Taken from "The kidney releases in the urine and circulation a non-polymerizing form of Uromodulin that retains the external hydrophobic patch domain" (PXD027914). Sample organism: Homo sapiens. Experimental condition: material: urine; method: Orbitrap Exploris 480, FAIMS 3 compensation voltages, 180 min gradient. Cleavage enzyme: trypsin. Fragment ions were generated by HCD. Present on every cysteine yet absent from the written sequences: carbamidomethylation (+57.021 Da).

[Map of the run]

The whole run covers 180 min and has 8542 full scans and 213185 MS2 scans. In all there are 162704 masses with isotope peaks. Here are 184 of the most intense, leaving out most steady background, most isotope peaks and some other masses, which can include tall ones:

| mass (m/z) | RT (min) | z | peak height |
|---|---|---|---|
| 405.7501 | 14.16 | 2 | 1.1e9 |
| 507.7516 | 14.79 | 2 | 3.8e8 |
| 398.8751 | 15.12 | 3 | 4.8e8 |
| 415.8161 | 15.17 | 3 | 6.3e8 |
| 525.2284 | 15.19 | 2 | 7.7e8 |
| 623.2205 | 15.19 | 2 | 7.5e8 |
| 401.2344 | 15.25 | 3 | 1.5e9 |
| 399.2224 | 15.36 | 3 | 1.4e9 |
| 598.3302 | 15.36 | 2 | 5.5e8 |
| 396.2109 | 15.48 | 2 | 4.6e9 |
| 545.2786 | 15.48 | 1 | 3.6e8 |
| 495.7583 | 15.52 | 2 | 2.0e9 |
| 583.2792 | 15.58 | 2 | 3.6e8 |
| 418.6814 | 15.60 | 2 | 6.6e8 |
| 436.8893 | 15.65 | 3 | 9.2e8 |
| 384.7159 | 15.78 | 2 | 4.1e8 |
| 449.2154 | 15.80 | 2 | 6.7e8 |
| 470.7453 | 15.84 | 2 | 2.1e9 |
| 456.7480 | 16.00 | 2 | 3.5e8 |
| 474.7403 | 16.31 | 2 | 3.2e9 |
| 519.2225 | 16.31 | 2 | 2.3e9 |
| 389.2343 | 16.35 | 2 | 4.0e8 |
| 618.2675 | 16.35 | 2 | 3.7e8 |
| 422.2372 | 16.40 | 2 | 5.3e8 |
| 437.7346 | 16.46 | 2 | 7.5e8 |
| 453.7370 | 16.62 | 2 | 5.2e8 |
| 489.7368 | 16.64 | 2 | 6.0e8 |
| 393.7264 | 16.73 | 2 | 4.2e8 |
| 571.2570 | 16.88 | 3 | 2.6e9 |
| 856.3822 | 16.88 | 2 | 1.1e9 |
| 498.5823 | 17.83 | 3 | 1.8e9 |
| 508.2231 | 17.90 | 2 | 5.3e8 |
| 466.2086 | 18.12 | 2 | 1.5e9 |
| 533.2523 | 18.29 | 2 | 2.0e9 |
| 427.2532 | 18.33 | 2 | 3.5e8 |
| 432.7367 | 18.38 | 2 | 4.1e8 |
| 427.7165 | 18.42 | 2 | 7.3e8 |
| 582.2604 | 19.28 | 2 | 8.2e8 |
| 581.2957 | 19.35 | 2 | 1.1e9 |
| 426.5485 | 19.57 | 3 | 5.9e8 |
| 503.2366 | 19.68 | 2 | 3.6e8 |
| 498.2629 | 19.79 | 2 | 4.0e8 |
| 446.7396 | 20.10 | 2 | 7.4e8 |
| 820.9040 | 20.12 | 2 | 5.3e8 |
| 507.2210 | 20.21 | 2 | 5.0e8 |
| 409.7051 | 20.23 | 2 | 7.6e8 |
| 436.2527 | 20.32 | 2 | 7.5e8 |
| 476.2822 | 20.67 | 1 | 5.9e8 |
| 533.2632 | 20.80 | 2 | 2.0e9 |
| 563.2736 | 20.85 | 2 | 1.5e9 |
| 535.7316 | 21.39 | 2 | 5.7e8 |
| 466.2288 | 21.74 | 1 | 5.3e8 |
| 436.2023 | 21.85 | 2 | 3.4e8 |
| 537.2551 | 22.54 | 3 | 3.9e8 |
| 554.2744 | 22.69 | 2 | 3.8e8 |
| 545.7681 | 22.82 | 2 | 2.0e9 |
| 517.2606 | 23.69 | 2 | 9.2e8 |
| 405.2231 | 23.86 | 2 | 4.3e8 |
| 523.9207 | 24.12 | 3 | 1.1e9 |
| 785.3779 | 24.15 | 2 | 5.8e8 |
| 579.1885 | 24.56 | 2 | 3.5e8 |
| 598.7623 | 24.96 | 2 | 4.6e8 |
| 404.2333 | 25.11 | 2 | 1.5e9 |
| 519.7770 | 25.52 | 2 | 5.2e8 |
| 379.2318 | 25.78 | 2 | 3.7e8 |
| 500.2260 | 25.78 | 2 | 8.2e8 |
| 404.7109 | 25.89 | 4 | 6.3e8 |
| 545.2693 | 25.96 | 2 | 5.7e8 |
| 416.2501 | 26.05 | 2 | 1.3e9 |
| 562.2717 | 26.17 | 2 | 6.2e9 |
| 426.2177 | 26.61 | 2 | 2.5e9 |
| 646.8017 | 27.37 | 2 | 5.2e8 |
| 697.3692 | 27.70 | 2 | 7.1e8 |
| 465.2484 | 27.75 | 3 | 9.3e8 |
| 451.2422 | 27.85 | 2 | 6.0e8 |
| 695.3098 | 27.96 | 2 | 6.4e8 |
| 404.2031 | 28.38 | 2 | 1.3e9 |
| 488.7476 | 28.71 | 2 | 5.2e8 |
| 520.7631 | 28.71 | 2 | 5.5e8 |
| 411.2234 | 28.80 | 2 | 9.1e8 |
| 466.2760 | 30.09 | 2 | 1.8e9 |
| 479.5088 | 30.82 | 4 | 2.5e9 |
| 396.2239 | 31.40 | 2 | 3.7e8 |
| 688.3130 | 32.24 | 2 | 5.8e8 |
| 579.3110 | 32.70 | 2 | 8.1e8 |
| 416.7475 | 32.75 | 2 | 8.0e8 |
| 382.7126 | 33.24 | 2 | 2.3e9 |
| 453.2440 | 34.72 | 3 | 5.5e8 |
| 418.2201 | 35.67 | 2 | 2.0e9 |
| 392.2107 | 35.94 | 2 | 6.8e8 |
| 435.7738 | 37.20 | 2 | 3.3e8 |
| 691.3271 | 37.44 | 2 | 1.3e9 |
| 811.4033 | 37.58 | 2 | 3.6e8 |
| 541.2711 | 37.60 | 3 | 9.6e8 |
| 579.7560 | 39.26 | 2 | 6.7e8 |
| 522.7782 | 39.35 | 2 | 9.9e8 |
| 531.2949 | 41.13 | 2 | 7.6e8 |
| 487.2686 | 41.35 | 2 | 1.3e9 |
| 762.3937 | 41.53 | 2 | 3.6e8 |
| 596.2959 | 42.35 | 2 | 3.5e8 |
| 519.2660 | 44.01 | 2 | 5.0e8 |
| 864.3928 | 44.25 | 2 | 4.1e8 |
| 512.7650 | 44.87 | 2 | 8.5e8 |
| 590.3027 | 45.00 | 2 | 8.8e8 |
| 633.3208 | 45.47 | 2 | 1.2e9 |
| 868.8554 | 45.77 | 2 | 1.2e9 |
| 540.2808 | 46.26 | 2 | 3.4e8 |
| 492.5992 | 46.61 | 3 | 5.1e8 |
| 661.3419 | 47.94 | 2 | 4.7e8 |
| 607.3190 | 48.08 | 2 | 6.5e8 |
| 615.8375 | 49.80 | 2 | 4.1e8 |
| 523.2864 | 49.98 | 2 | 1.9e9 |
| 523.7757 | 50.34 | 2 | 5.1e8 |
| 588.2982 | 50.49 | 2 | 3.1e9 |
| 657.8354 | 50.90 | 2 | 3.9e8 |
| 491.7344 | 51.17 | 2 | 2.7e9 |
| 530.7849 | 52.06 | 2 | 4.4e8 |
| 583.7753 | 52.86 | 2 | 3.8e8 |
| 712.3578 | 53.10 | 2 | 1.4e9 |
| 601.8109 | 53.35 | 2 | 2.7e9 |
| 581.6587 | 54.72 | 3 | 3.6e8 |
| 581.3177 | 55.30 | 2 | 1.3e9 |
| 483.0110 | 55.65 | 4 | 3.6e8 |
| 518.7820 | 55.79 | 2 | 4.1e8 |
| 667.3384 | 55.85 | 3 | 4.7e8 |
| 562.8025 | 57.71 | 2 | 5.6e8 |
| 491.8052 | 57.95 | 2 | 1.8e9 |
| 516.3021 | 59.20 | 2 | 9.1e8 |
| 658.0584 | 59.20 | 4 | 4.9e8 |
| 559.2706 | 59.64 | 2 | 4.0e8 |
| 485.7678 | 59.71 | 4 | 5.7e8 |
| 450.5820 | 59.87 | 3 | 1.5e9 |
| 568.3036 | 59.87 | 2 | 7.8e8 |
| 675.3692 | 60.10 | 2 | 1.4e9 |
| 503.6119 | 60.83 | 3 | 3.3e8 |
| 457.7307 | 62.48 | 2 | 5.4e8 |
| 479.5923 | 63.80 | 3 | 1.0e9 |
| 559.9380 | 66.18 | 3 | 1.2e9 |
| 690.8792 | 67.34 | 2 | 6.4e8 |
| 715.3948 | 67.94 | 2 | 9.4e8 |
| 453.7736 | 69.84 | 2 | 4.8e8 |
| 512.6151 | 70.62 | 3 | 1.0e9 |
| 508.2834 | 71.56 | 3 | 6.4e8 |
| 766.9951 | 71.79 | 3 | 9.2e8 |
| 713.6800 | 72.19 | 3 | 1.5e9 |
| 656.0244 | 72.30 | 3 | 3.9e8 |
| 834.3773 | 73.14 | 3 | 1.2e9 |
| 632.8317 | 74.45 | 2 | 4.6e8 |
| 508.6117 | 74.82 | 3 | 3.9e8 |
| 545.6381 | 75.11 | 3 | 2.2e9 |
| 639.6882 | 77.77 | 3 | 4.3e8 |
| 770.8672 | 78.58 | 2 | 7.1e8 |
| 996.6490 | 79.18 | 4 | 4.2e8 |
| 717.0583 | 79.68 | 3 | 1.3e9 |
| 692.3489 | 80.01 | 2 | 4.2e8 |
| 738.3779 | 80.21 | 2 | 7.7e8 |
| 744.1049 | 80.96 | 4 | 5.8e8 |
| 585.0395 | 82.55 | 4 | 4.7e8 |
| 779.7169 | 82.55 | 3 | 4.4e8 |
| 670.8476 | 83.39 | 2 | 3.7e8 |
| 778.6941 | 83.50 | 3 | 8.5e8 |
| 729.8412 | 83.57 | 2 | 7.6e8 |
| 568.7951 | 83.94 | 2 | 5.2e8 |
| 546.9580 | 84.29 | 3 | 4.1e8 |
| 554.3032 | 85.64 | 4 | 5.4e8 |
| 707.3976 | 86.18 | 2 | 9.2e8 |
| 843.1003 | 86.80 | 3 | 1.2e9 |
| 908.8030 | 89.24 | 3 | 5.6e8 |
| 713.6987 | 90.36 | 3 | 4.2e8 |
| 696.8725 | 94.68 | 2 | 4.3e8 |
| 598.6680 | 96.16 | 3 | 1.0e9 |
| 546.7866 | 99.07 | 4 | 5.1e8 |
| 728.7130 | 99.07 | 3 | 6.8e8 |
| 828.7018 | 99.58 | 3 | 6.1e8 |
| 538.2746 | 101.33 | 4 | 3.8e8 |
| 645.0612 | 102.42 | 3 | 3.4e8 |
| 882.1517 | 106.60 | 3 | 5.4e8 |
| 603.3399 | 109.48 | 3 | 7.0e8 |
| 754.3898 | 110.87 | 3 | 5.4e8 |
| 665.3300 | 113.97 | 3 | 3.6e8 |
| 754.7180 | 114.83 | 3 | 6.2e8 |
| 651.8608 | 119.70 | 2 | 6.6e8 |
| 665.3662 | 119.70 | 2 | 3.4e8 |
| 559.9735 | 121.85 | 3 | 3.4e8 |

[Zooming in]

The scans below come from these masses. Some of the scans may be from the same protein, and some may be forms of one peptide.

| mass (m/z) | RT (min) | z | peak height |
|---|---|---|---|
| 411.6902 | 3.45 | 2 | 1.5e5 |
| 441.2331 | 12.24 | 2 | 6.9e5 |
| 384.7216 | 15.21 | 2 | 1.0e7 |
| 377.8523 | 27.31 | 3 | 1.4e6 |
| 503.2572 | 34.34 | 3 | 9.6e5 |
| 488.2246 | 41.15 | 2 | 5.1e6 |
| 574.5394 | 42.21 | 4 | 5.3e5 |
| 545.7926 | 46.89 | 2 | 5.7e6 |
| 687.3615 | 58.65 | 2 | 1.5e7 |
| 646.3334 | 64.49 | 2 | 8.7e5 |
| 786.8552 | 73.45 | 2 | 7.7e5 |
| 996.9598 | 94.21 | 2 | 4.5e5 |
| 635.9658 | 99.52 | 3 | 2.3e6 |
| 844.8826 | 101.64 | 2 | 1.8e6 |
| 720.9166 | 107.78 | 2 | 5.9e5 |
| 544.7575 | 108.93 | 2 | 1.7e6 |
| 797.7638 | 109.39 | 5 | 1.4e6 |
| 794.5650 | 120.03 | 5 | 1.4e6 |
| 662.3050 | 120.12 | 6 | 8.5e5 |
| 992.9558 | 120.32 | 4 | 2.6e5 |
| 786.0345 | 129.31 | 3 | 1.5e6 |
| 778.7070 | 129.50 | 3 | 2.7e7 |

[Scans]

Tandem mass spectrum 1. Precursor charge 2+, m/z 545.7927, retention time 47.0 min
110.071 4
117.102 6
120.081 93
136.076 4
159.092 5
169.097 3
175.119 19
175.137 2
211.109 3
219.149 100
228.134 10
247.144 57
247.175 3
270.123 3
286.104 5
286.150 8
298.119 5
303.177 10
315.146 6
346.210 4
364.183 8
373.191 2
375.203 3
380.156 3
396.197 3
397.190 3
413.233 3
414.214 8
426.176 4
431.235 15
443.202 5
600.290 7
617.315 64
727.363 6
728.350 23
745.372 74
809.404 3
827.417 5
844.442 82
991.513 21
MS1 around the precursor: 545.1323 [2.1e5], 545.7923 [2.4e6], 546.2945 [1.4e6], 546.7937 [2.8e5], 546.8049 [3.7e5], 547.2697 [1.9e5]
Match: VFVQWQQR
Match confidence: 0.99
Identified fragments: 219.149 [a2]; 120.081 [immonium F]; 844.442 [y6]; 745.372 [y5]; 617.315 [y4]; 247.144 [b2]; 728.350 [y5-NH3]; 991.513 [y7]; 175.119 [y1]; 431.235 [y3]; 228.134 [internal VQ]; 303.177 [y2]; 286.150 [y2-NH3]; 414.214 [y3-NH3]; 600.290 [y4-NH3]; 315.146 [internal QW]; 159.092 [immonium W]; 443.202 [internal QWQ]; 827.417 [y6-NH3]; 346.210 [b3]; 375.203 [internal FVQ]; 373.191 [y5^2+]

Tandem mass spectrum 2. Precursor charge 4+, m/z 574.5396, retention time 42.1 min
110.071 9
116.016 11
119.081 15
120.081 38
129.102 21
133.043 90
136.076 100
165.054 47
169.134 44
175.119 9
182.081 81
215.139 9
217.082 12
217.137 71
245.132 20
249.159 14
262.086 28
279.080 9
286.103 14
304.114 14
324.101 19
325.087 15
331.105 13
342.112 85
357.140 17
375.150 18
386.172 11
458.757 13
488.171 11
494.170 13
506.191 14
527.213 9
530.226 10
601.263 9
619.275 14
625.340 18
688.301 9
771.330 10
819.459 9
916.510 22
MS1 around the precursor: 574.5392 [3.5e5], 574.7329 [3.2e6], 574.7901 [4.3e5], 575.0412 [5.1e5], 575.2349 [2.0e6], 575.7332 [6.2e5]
Match: LENKDSTFLDESPSESAGLKK
Match confidence: 0.60
Identified fragments: 120.081 [immonium F]; 916.510 [y9]; 129.102 [y1-H2O]; 458.757 [y9^2+]; 819.459 [y8]; 215.139 [a2]

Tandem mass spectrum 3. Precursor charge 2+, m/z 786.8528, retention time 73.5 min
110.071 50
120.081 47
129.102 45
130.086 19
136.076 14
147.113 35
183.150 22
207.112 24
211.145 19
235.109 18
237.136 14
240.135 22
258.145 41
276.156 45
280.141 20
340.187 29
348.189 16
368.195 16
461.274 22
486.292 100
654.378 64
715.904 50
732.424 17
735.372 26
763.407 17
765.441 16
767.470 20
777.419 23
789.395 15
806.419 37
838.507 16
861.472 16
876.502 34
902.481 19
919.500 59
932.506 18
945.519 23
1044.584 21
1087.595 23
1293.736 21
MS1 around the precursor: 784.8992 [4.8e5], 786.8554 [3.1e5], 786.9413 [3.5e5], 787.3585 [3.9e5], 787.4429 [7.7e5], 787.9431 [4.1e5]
Match: FSMDCAETAVLSNK
Match confidence: 0.99
Identified fragments: 120.081 [immonium F]; 129.102 [y1-H2O]; 147.113 [y1]; 207.112 [a2]; 461.274 [y4]; 130.086 [y1-NH3]; 932.506 [y9]; 235.109 [b2]; 732.424 [y7]; 861.472 [y8]; 348.189 [y3]

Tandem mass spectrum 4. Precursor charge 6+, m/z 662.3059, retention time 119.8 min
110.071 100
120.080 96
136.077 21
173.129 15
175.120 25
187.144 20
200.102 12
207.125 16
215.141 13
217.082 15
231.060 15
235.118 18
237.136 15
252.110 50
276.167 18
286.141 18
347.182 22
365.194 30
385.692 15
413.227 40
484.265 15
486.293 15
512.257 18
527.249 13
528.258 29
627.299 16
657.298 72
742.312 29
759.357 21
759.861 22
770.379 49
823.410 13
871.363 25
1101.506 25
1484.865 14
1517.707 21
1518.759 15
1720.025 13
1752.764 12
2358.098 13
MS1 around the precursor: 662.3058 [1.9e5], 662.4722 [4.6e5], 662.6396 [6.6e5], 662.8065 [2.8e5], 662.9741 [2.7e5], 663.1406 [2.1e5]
Match: HNLFDDENTAQFVHVSESFPHPGFN[Deamidated]MSLLEN[Deamidated]HTR
Match confidence: 0.75
Identified fragments: 110.071 [immonium H]; 120.080 [immonium F]; 657.298 [y5]; 252.110 [b2]; 770.379 [y6]; 413.227 [y3]; 365.194 [b3]; 742.312 [b6]; 528.258 [y4]; 871.363 [b7]; 1101.506 [y19^2+]; 175.120 [y1]; 759.861 [y13^2+ iso1]; 347.182 [b3-H2O]; 759.357 [y13^2+]; 1517.707 [y13]; 512.257 [b4]; 235.118 [internal PH]; 276.167 [y2]; 207.125 [internal PH-CO]; 627.299 [b5]; 231.060 [internal DD]; 484.265 [a4]; 237.136 [internal VH]; 217.082 [internal SE]; 385.692 [y6^2+]; 200.102 [internal AQ]

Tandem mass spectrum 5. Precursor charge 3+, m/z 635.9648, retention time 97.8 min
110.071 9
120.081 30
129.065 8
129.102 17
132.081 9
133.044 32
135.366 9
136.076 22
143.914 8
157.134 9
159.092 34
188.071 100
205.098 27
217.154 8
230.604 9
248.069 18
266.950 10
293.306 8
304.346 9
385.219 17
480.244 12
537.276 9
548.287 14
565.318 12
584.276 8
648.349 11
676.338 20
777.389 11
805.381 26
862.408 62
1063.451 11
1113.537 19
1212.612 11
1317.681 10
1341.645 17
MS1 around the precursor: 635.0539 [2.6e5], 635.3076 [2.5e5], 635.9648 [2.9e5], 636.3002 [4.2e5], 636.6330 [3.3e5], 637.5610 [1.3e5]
Match: RLDYQEGPPGVEISCW
Match confidence: 0.99
Identified fragments: 862.408 [b7]; 159.092 [immonium W]; 133.044 [immonium C(cam)]; 205.098 [y1]; 805.381 [b6]; 136.076 [immonium Y]; 676.338 [b5]; 1113.537 [b10]; 248.069 [internal SC]; 385.219 [b3]; 1341.645 [b12]; 548.287 [b4]; 480.244 [internal PPGVE]; 1212.612 [b11]; 777.389 [a6]; 648.349 [a5]

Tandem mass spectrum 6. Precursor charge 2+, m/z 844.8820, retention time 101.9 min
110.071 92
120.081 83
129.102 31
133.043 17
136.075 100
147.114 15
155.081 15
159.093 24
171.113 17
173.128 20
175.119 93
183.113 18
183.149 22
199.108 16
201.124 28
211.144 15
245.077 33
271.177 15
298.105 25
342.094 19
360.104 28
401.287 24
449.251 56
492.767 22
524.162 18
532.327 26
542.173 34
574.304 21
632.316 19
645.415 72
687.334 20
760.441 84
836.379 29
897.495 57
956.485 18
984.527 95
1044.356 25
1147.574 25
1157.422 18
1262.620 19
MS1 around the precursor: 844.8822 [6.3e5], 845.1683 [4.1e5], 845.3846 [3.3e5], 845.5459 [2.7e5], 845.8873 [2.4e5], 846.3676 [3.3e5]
Match: [Gln->pyro-Glu]-QADEDYSHDLMLLR
Match confidence: 0.99
Identified fragments: 136.075 [immonium Y]; 984.527 [y8]; 175.119 [y1]; 110.071 [immonium H]; 760.441 [y6]; 645.415 [y5]; 897.495 [y7]; 449.251 [y7^2+]; 542.173 [b5]; 245.077 [internal DE]; 836.379 [prec-NH3^2+]; 360.104 [internal DED]; 532.327 [y4]; 1044.356 [b9]; 1147.574 [y9]; 298.105 [b3]; 401.287 [y3]; 492.767 [y8^2+]; 574.304 [y9^2+]; 687.334 [y11-H2O^2+]; 342.094 [internal DED-H2O]; 1262.620 [y10]; 524.162 [b5-H2O]; 1157.422 [b10]; 271.177 [y2-NH3]; 155.081 [a2]

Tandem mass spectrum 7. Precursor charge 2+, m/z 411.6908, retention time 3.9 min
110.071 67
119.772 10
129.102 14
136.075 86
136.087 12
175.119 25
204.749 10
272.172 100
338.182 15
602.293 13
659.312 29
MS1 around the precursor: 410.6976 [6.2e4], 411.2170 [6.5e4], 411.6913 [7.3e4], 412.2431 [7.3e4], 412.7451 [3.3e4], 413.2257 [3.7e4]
Match: YGNSEPR
Match confidence: 0.99
Identified fragments: 272.172 [y2]; 136.075 [immonium Y]; 659.312 [y6]; 175.119 [y1]; 602.293 [y5]

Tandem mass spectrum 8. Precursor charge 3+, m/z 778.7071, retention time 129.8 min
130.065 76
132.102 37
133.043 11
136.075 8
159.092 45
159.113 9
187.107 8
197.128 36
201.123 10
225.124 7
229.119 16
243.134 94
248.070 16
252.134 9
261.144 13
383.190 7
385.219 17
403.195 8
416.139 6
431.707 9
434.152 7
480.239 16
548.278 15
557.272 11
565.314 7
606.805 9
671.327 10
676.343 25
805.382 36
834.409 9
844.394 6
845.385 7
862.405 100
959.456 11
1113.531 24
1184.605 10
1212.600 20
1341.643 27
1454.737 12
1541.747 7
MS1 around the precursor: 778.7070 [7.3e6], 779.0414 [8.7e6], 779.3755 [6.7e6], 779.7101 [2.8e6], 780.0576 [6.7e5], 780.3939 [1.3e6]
Relative to scan 5, this peptide measures about 428.23 Da heavier. Shared peaks include scan 5's b3, b4, b5, b6, b7, b10, b11 and b12.
Match: RLDYQEGPPGVEISCWSVEL
Match confidence: 0.99
Identified fragments: 862.405 [b7]; 243.134 [y2-H2O]; 159.092 [immonium W]; 132.102 [y1]; 805.382 [b6]; 1341.643 [b12]; 676.343 [b5]; 1113.531 [b10]; 1212.600 [b11]; 385.219 [b3]; 229.119 [internal LD]; 248.070 [internal SC]; 548.278 [b4]; 261.144 [y2]; 1454.737 [b13]; 959.456 [b8]; 133.043 [immonium C(cam)]; 557.272 [b10^2+]; 201.123 [internal IS]; 1184.605 [a11]; 671.327 [b12^2+]; 252.134 [internal GPP]; 834.409 [a7]; 606.805 [b11^2+]; 159.113 [internal SV-CO]; 431.707 [b7^2+]; 403.195 [b6^2+]; 136.075 [immonium Y]; 187.107 [internal SV]; 383.190 [internal PGVE]; 1541.747 [b14]; 434.152 [internal SCW]; 845.385 [b7-NH3]; 416.139 [internal SCW-H2O]; 844.394 [b7-H2O]

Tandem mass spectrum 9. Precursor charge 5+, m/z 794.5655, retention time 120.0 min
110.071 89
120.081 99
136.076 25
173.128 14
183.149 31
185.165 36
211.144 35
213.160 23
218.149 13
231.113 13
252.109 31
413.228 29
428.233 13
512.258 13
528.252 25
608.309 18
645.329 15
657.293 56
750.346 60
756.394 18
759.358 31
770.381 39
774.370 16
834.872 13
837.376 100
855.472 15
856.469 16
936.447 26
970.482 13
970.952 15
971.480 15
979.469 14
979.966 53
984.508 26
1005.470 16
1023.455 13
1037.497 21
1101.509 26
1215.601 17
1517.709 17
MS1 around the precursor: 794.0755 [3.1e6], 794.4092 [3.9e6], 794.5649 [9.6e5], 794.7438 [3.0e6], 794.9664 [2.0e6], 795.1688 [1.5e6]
Match: HNLFDDENTAQFVHVSESFPHPGFN[Deamidated]MSLLEN[Deamidated]HTR
Match confidence: 0.65
Identified fragments: 120.081 [immonium F]; 110.071 [immonium H]; 750.346 [y13-H2O^2+]; 657.293 [y5]; 770.381 [y6]; 252.109 [b2]; 759.358 [y13^2+]; 413.228 [y3]; 1101.509 [y19^2+]; 528.252 [y4]; 1517.709 [y13]; 971.480 [y8 iso1]; 512.258 [b4]; 834.872 [b14^2+]; 970.482 [y8]

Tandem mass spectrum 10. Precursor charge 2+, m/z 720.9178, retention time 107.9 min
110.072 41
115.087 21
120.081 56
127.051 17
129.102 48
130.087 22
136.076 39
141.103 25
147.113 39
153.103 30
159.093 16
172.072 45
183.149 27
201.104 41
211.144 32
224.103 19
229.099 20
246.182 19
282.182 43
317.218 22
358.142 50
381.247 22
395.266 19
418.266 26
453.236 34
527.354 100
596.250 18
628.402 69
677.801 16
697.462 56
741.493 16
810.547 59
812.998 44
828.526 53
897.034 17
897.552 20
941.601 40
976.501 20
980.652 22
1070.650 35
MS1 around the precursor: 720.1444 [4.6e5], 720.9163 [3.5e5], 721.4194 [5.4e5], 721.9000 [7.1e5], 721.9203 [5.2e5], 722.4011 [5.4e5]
Match: GNMGTGILGLPLAVK
Match confidence: 0.99
Identified fragments: 527.354 [y5]; 810.547 [y8]; 697.462 [y7]; 129.102 [y1-H2O]; 172.072 [b2]; 282.182 [internal PLA]; 147.113 [y1]; 980.652 [y10]; 317.218 [y3]; 130.087 [y1-NH3]; 246.182 [y2]; 395.266 [internal LPLA]

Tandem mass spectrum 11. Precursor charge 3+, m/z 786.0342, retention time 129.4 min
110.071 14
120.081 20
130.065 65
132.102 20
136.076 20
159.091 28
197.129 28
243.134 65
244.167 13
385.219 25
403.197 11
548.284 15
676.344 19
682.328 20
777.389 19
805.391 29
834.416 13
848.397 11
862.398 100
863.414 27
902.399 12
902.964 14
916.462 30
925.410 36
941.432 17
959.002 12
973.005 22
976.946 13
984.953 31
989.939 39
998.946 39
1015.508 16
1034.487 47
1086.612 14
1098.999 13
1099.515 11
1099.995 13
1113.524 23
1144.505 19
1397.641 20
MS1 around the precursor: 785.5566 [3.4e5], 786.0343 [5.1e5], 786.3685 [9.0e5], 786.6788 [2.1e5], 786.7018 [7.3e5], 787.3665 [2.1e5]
Relative to scan 8, the neutral mass is about 21.98 Da heavier. Recurring here: scan 8's b3, b4, b5, b6, b6^2+, b7, b10 and y1. Shifted by that mass, divided by the ion's charge: that scan's b12^2+ to 682.328.
Match: RLDYQEGPPGVEISCWSVEL + a sodium ion in place of a proton (+21.982 Da) (site open)
Match confidence: 0.90
Identified fragments: 862.398 [b7]; 243.134 [y2-H2O]; 989.939 [b17-H2O^2+]; 998.946 [b17^2+]; 805.391 [b6]; 159.091 [immonium W]; 385.219 [b3]; 1113.524 [b10]; 1397.641 [y12]; 682.328 [b12^2+]; 132.102 [y1]; 136.076 [immonium Y]; 676.344 [b5]; 777.389 [a6]; 1144.505 [y9]; 548.284 [b4]; 834.416 [a7]; 403.197 [b6^2+]

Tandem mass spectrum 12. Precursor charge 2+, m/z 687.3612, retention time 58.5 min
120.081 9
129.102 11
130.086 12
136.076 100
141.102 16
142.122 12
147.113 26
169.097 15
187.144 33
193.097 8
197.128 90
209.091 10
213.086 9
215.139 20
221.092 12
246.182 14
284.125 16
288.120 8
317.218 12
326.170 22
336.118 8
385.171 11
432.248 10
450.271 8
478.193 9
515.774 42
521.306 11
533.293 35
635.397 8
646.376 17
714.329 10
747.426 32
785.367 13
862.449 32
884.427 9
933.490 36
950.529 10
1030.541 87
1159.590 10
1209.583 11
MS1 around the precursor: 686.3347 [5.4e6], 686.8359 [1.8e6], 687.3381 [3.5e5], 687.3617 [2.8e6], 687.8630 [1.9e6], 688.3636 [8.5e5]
Match: LTEPADTITDAVK
Match confidence: 0.99
Identified fragments: 197.128 [b2-H2O]; 1030.541 [y10]; 515.774 [y10^2+]; 933.490 [y9]; 533.293 [y5]; 187.144 [a2]; 862.449 [y8]; 747.426 [y7]; 147.113 [y1]; 326.170 [b3-H2O]; 215.139 [b2]; 646.376 [y6]; 284.125 [internal PAD]; 141.102 [internal PA-CO]; 169.097 [internal PA]; 246.182 [y2]; 130.086 [y1-NH3]; 317.218 [y3]; 129.102 [y1-H2O]; 385.171 [internal PADT]; 1159.590 [y11]; 432.248 [y4]; 288.120 [internal ADT]

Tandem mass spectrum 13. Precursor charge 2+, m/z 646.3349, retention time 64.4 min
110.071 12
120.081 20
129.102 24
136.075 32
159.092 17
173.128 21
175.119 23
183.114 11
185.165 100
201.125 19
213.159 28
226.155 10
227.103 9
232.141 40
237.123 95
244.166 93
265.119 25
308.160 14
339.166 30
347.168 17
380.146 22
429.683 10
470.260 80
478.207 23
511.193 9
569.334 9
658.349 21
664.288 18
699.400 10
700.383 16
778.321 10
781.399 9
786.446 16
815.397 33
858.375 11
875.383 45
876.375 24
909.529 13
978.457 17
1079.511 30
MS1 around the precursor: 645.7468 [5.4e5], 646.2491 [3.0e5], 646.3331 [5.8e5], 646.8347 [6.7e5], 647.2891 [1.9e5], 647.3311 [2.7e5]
Match: LVTYDMVPEPK
Match confidence: 0.99
Identified fragments: 185.165 [a2]; 237.123 [internal TY-CO]; 244.166 [y2]; 470.260 [y4]; 815.397 [y7]; 136.075 [immonium Y]; 1079.511 [y9]; 213.159 [b2]; 265.119 [internal TY]; 129.102 [y1-H2O]; 380.146 [internal TYD]; 173.128 [internal VT-CO]; 201.125 [internal VT]; 978.457 [y8]; 700.383 [y6]; 183.114 [internal VT-H2O]; 226.155 [y2-H2O]; 227.103 [internal PE]; 569.334 [y5]

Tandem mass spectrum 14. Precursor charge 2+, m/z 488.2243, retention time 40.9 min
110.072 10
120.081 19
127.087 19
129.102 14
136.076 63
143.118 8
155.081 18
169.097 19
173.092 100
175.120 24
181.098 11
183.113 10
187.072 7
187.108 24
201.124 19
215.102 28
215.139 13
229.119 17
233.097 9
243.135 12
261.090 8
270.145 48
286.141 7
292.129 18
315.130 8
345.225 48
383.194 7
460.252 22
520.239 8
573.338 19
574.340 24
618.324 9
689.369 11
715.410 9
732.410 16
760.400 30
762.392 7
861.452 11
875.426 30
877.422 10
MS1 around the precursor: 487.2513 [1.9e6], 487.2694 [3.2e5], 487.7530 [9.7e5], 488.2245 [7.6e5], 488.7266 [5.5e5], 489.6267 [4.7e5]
Match: LDYQEGPPG
Match confidence: 0.98
Identified fragments: 173.092 [y2]; 136.076 [immonium Y]; 270.145 [y3]; 201.124 [a2]; 155.081 [y2-H2O]; 229.119 [b2]; 315.130 [internal QEG]; 520.239 [b4]

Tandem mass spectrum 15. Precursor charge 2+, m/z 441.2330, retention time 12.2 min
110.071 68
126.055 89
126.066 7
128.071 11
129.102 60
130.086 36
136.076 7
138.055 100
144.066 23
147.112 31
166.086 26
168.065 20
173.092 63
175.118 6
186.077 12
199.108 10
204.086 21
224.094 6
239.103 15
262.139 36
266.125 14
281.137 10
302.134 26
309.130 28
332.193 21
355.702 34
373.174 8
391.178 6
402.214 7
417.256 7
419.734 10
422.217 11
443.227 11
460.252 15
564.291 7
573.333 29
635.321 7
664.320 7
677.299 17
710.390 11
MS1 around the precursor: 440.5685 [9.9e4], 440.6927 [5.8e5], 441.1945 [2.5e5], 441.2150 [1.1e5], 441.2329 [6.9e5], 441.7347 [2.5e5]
Match: NGHIGQAGK
Match confidence: 0.30
Other possibilities: NHGIGQAGK (0.15)
Identified fragments for the leading candidate: 110.071 [immonium H]; 129.102 [y1-H2O]; 130.086 [y1-NH3]; 355.702 [y7^2+]; 147.112 [y1]; 573.333 [y6]; 309.130 [b3]; 460.252 [y5]; 443.227 [y5-NH3]; 710.390 [y7]; 422.217 [b4]; 281.137 [a3]

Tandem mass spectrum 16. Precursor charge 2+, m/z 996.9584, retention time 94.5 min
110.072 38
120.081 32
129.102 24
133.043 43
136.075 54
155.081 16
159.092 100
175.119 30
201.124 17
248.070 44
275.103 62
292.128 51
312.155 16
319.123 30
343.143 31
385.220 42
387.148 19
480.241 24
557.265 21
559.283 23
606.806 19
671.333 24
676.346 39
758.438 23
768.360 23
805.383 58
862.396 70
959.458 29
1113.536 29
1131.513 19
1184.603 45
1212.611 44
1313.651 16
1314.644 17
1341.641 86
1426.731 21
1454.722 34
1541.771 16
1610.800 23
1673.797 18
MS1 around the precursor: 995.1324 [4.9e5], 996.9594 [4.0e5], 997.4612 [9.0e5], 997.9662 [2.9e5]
Compared with scan 5, the neutral mass is about 87.03 Da heavier. Shared peaks include scan 5's b3, b5, b6, b7, b10, b11 and b12. Shifted by that mass: that scan's y1 to 292.128 (y2 here).
Match: RLDYQEGPPGVEISCWS
Match confidence: 0.99
Identified fragments: 159.092 [immonium W]; 1341.641 [b12]; 862.396 [b7]; 805.383 [b6]; 136.075 [immonium Y]; 292.128 [y2]; 1184.603 [a11]; 248.070 [internal SC]; 1212.611 [b11]; 133.043 [immonium C(cam)]; 385.220 [b3]; 676.346 [b5]; 1454.722 [b13]; 959.458 [b8]; 1113.536 [b10]; 480.241 [b8^2+]; 671.333 [b12^2+]; 557.265 [b10^2+]; 1426.731 [a13]; 1131.513 [y10]; 606.806 [b11^2+]; 1314.644 [a12 iso1]; 201.124 [internal IS]; 1541.771 [b14]; 1313.651 [a12]; 155.081 [internal GP]

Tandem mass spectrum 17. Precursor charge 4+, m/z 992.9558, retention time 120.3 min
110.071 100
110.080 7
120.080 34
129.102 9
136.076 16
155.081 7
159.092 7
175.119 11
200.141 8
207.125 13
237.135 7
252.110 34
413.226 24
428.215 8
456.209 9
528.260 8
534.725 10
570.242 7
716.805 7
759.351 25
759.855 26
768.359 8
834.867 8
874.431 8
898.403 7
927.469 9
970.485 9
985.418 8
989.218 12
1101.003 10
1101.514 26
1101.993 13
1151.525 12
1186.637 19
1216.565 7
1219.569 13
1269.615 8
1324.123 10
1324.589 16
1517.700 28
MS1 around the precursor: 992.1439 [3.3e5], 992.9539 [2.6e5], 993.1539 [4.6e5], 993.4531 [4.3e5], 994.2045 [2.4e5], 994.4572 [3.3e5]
Match: HNLFDDENTAQFVHVSESFPHPGFN[Deamidated]MSLLEN[Deamidated]HTR
Match confidence: 0.85
Identified fragments: 110.071 [immonium H]; 120.080 [immonium F]; 252.110 [b2]; 1517.700 [y13]; 759.855 [y13^2+ iso1]; 1101.514 [y9]; 759.351 [y13^2+]; 413.226 [y3]; 1219.569 [y21^2+]; 175.119 [y1]; 534.725 [b9-H2O^2+]; 1101.003 [b19-NH3^2+]; 970.485 [y8]; 834.867 [b14^2+]; 985.418 [b8]; 528.260 [y4]; 155.081 [internal PG]; 1216.565 [y10]; 716.805 [b12^2+]; 237.135 [internal VH]; 570.242 [b10-H2O^2+]

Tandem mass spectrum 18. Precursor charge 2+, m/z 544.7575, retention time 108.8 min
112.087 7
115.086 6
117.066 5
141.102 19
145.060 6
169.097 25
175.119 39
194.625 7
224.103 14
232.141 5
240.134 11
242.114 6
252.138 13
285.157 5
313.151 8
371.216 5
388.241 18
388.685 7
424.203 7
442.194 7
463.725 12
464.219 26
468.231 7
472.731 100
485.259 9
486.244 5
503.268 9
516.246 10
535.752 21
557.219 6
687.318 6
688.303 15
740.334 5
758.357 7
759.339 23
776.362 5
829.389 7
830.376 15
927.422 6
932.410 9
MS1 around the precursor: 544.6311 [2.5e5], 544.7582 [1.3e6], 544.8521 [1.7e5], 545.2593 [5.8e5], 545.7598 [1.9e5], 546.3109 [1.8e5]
Match: GSPAASDDGRR
Match confidence: 0.99
Identified fragments: 472.731 [y9^2+]; 175.119 [y1]; 464.219 [y9-NH3^2+]; 169.097 [internal PA]; 759.339 [y7-NH3]; 535.752 [prec-H2O^2+]; 141.102 [internal PA-CO]; 388.241 [y3]; 830.376 [y8-NH3]; 688.303 [y6-NH3]; 224.103 [b3-H2O]; 463.725 [y9-H2O^2+]; 240.134 [internal PAA]; 516.246 [y10^2+]; 503.268 [y4]; 485.259 [y4-H2O]; 313.151 [b4]; 388.685 [y7^2+]; 424.203 [y8^2+]; 758.357 [y7-H2O]; 442.194 [internal PAASD]; 112.087 [immonium R-NH3]; 829.389 [y8-H2O]; 687.318 [y6-H2O]; 242.114 [b3]; 557.219 [internal PAASDD]; 927.422 [y9-NH3]; 145.060 [b2]; 486.244 [y4-NH3]; 117.066 [a2]; 371.216 [y3-NH3]; 776.362 [y7]; 285.157 [a4]

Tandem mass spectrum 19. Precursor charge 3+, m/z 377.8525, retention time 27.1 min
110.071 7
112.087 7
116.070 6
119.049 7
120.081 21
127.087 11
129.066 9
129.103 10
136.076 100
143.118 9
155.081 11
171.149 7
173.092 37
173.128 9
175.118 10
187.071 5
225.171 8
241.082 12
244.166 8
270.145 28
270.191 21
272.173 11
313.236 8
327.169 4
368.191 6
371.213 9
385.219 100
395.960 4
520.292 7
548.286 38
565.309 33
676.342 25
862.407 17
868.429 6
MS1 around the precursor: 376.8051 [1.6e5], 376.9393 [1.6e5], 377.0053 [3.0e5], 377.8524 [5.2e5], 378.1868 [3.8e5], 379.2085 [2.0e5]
Against scan 14, this peptide measures about 156.10 Da heavier. Recurring here: scan 14's y2 and y3. Moved by the same mass: scan 14's b2 to 385.219 (b3 here), b4 to 676.342 (b5 here).
Match: RLDYQEGPPG
Match confidence: 0.99
Identified fragments: 385.219 [b3]; 136.076 [immonium Y]; 548.286 [b4]; 173.092 [y2]; 270.145 [y3]; 676.342 [b5]; 270.191 [b2]; 862.407 [b7]; 155.081 [y2-H2O]; 127.087 [b2-NH3^2+]; 112.087 [immonium R-NH3]; 520.292 [a4]; 368.191 [b3-NH3]; 187.071 [internal EG]; 327.169 [y4]

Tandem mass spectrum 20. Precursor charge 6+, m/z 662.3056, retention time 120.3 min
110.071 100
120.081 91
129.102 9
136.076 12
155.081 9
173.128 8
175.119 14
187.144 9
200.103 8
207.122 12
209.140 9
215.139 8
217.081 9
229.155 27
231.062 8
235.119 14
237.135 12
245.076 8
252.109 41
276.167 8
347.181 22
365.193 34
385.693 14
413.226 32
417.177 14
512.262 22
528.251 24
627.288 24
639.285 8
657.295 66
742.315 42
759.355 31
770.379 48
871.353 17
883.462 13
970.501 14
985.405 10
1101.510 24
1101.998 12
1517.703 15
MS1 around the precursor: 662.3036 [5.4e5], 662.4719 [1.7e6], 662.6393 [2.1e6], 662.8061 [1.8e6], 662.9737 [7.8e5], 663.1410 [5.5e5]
The same neutral mass as scan 17, in a different charge state and at about the same time. The peaks in common include scan 17's b2, b8, y1, y3, y4, y8, y13 and y13^2+.
Match: HNLFDDENTAQFVHVSESFPHPGFN[Deamidated]MSLLEN[Deamidated]HTR
Match confidence: 0.90
Identified fragments: 110.071 [immonium H]; 120.081 [immonium F]; 657.295 [y5]; 770.379 [y6]; 742.315 [b6]; 252.109 [b2]; 365.193 [b3]; 413.226 [y3]; 759.355 [y13^2+]; 528.251 [y4]; 627.288 [b5]; 347.181 [b3-H2O]; 512.262 [b4]; 871.353 [b7]; 1517.703 [y13]; 175.119 [y1]; 970.501 [y8]; 417.177 [internal PGFN[Deamidated]]; 385.693 [y6^2+]; 235.119 [internal PH]; 883.462 [y7]; 237.135 [internal VH]; 207.122 [internal PH-CO]; 985.405 [b8]; 155.081 [internal PG]; 217.081 [internal SE]; 209.140 [internal VH-CO]; 231.062 [internal DD]; 245.076 [internal DE]; 200.103 [internal AQ]; 276.167 [y2]; 639.285 [y5-H2O]

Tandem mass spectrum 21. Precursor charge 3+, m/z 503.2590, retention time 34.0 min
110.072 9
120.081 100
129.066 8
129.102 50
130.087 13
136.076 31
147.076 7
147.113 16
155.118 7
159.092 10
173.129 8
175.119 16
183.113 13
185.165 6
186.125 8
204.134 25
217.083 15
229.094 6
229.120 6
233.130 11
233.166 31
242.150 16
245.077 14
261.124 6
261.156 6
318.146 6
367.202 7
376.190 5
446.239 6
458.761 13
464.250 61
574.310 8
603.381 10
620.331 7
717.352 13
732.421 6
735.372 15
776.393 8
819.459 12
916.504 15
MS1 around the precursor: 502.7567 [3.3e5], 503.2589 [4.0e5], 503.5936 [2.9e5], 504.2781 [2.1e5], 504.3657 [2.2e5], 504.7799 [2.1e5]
Match: FLDESPSESAGLKK
Match confidence: 0.99
Identified fragments: 120.081 [immonium F]; 129.102 [y1-H2O]; 233.166 [a2]; 242.150 [internal AGL]; 147.113 [y1]; 916.504 [y9]; 130.087 [y1-NH3]; 458.761 [y9^2+]; 819.459 [y8]; 603.381 [y6]; 732.421 [y7]; 261.156 [b2]; 376.190 [b3]

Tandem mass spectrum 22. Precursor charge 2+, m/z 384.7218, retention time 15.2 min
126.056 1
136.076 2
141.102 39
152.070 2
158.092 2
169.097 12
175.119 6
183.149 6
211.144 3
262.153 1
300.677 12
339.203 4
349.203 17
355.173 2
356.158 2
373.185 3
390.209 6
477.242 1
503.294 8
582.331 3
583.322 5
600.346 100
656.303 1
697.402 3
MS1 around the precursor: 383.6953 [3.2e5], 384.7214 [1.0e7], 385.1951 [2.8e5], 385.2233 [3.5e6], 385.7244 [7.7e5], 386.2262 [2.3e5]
Match: APPIQSR
Match confidence: 0.99
Identified fragments: 600.346 [y5]; 141.102 [a2]; 349.203 [y6^2+]; 300.677 [y5^2+]; 169.097 [b2]; 503.294 [y4]; 183.149 [internal PI-CO]; 390.209 [y3]; 175.119 [y1]; 583.322 [y5-NH3]; 339.203 [internal PIQ]; 211.144 [internal PI]; 697.402 [y6]; 582.331 [y5-H2O]; 373.185 [y3-NH3]; 158.092 [y1-NH3]; 262.153 [y2]

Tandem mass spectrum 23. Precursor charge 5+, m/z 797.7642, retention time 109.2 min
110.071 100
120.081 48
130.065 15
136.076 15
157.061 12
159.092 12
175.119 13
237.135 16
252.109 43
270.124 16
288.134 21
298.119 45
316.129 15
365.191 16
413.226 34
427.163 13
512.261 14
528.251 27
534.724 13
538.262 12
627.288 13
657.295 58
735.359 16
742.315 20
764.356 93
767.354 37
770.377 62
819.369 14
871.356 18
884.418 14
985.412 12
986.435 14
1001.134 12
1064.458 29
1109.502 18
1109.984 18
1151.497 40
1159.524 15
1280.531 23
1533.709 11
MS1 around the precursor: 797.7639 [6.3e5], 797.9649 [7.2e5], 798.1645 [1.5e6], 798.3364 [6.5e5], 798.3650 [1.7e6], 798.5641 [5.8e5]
Relative to scan 17, the neutral mass is about 15.99 Da heavier. The peaks in common include scan 17's b2, b8, y1, y3 and y4. Shifted by that mass, divided by the ion's charge: that scan's y13 to 1533.709, y13^2+ to 767.354.
Match: HNLFDDENTAQFVHVSESFPHPGFN[Deamidated]M[Oxidation]SLLEN[Deamidated]HTR
Match confidence: 0.55
Other possibilities: HNLFDDENTAQFVHVSESFPHP[Oxidation]GFN[Deamidated]MSLLEN[Deamidated]HTR (0.25)
Identified fragments for the leading candidate: 110.071 [immonium H]; 770.377 [y6]; 657.295 [y5]; 120.081 [immonium F]; 252.109 [b2]; 767.354 [y13^2+]; 413.226 [y3]; 528.251 [y4]; 742.315 [b6]; 1109.502 [b19^2+]; 871.356 [b7]; 237.135 [internal VH]; 365.191 [b3]; 735.359 [y13-CH4SO^2+]; 512.261 [b4]; 884.418 [b15^2+]; 534.724 [b9-H2O^2+]; 175.119 [y1]; 627.288 [b5]; 985.412 [b8]; 1533.709 [y13]

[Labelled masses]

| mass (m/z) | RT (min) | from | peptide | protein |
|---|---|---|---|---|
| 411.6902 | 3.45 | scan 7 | YGNSEPR | NRXN3 |
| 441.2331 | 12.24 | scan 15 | NGHIGQAGK (only a guess) | - |
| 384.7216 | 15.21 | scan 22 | APPIQSR | KLK1 |
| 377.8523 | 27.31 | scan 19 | RLDYQEGPPG | ITIH4 |
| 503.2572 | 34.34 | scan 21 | FLDESPSESAGLKK | SLC36A2 |
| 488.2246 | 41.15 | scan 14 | LDYQEGPPG | ITIH4 |
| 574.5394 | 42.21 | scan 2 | LENKDSTFLDESPSESAGLKK (uncertain) | SLC36A2, if the peptide is right |
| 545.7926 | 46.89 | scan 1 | VFVQWQQR | - |
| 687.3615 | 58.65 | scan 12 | LTEPADTITDAVK | KLK1 |
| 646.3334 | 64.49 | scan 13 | LVTYDMVPEPK | COX5A |
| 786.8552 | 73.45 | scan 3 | FSMDCAETAVLSNK | NRXN3 |
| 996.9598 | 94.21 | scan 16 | RLDYQEGPPGVEISCWS | ITIH4 |
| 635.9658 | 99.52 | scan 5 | RLDYQEGPPGVEISCW | ITIH4 |
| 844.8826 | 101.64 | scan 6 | [Gln->pyro-Glu]-QADEDYSHDLMLLR | KLK1 |
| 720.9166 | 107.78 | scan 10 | GNMGTGILGLPLAVK | SLC36A2 |
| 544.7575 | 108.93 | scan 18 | GSPAASDDGRR | ITIH4 |
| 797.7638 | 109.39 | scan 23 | HNLFDDENTAQFVHVSESFPHPGFN[Deamidated]M[Oxidation]SLLEN[Deamidated]HTR (site uncertain) | KLK1 |
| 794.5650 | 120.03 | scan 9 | HNLFDDENTAQFVHVSESFPHPGFN[Deamidated]MSLLEN[Deamidated]HTR (uncertain) | KLK1, if the peptide is right |
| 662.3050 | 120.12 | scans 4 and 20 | HNLFDDENTAQFVHVSESFPHPGFN[Deamidated]MSLLEN[Deamidated]HTR | KLK1 |
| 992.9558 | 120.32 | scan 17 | HNLFDDENTAQFVHVSESFPHPGFN[Deamidated]MSLLEN[Deamidated]HTR | KLK1 |
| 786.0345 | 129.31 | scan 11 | RLDYQEGPPGVEISCWSVEL + a sodium ion in place of a proton (+21.982 Da) (site open) | ITIH4 |
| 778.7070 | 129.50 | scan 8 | RLDYQEGPPGVEISCWSVEL | ITIH4 |

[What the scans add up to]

- Scans 3 and 7: 2 peptides of Neurexin-3 (NRXN3, Q9Y4C0). These scans cover residues 89-102 and 181-187 of its 1643 residues.
- Scans 5, 8, 11, 14, 16, 18 and 19: 6 peptides of Inter-alpha-trypsin inhibitor heavy chain H4 (ITIH4, Q14624). These scans cover residues 885-895 and 911-930 of its 930 residues.
- Scans 6, 12, 17, 20, 22 and 23: 4 peptides of Kallikrein-1 (KLK1, P06870). These scans cover residues 18-24 and 78-138 of its 262 residues. Scans 4 and 9 may belong here too.
- Scans 10 and 21: 2 peptides of Proton-coupled amino acid transporter 2 (SLC36A2, Q495M3). These scans cover residues 37-50 and 66-80 of its 483 residues. Scan 2 may belong here too.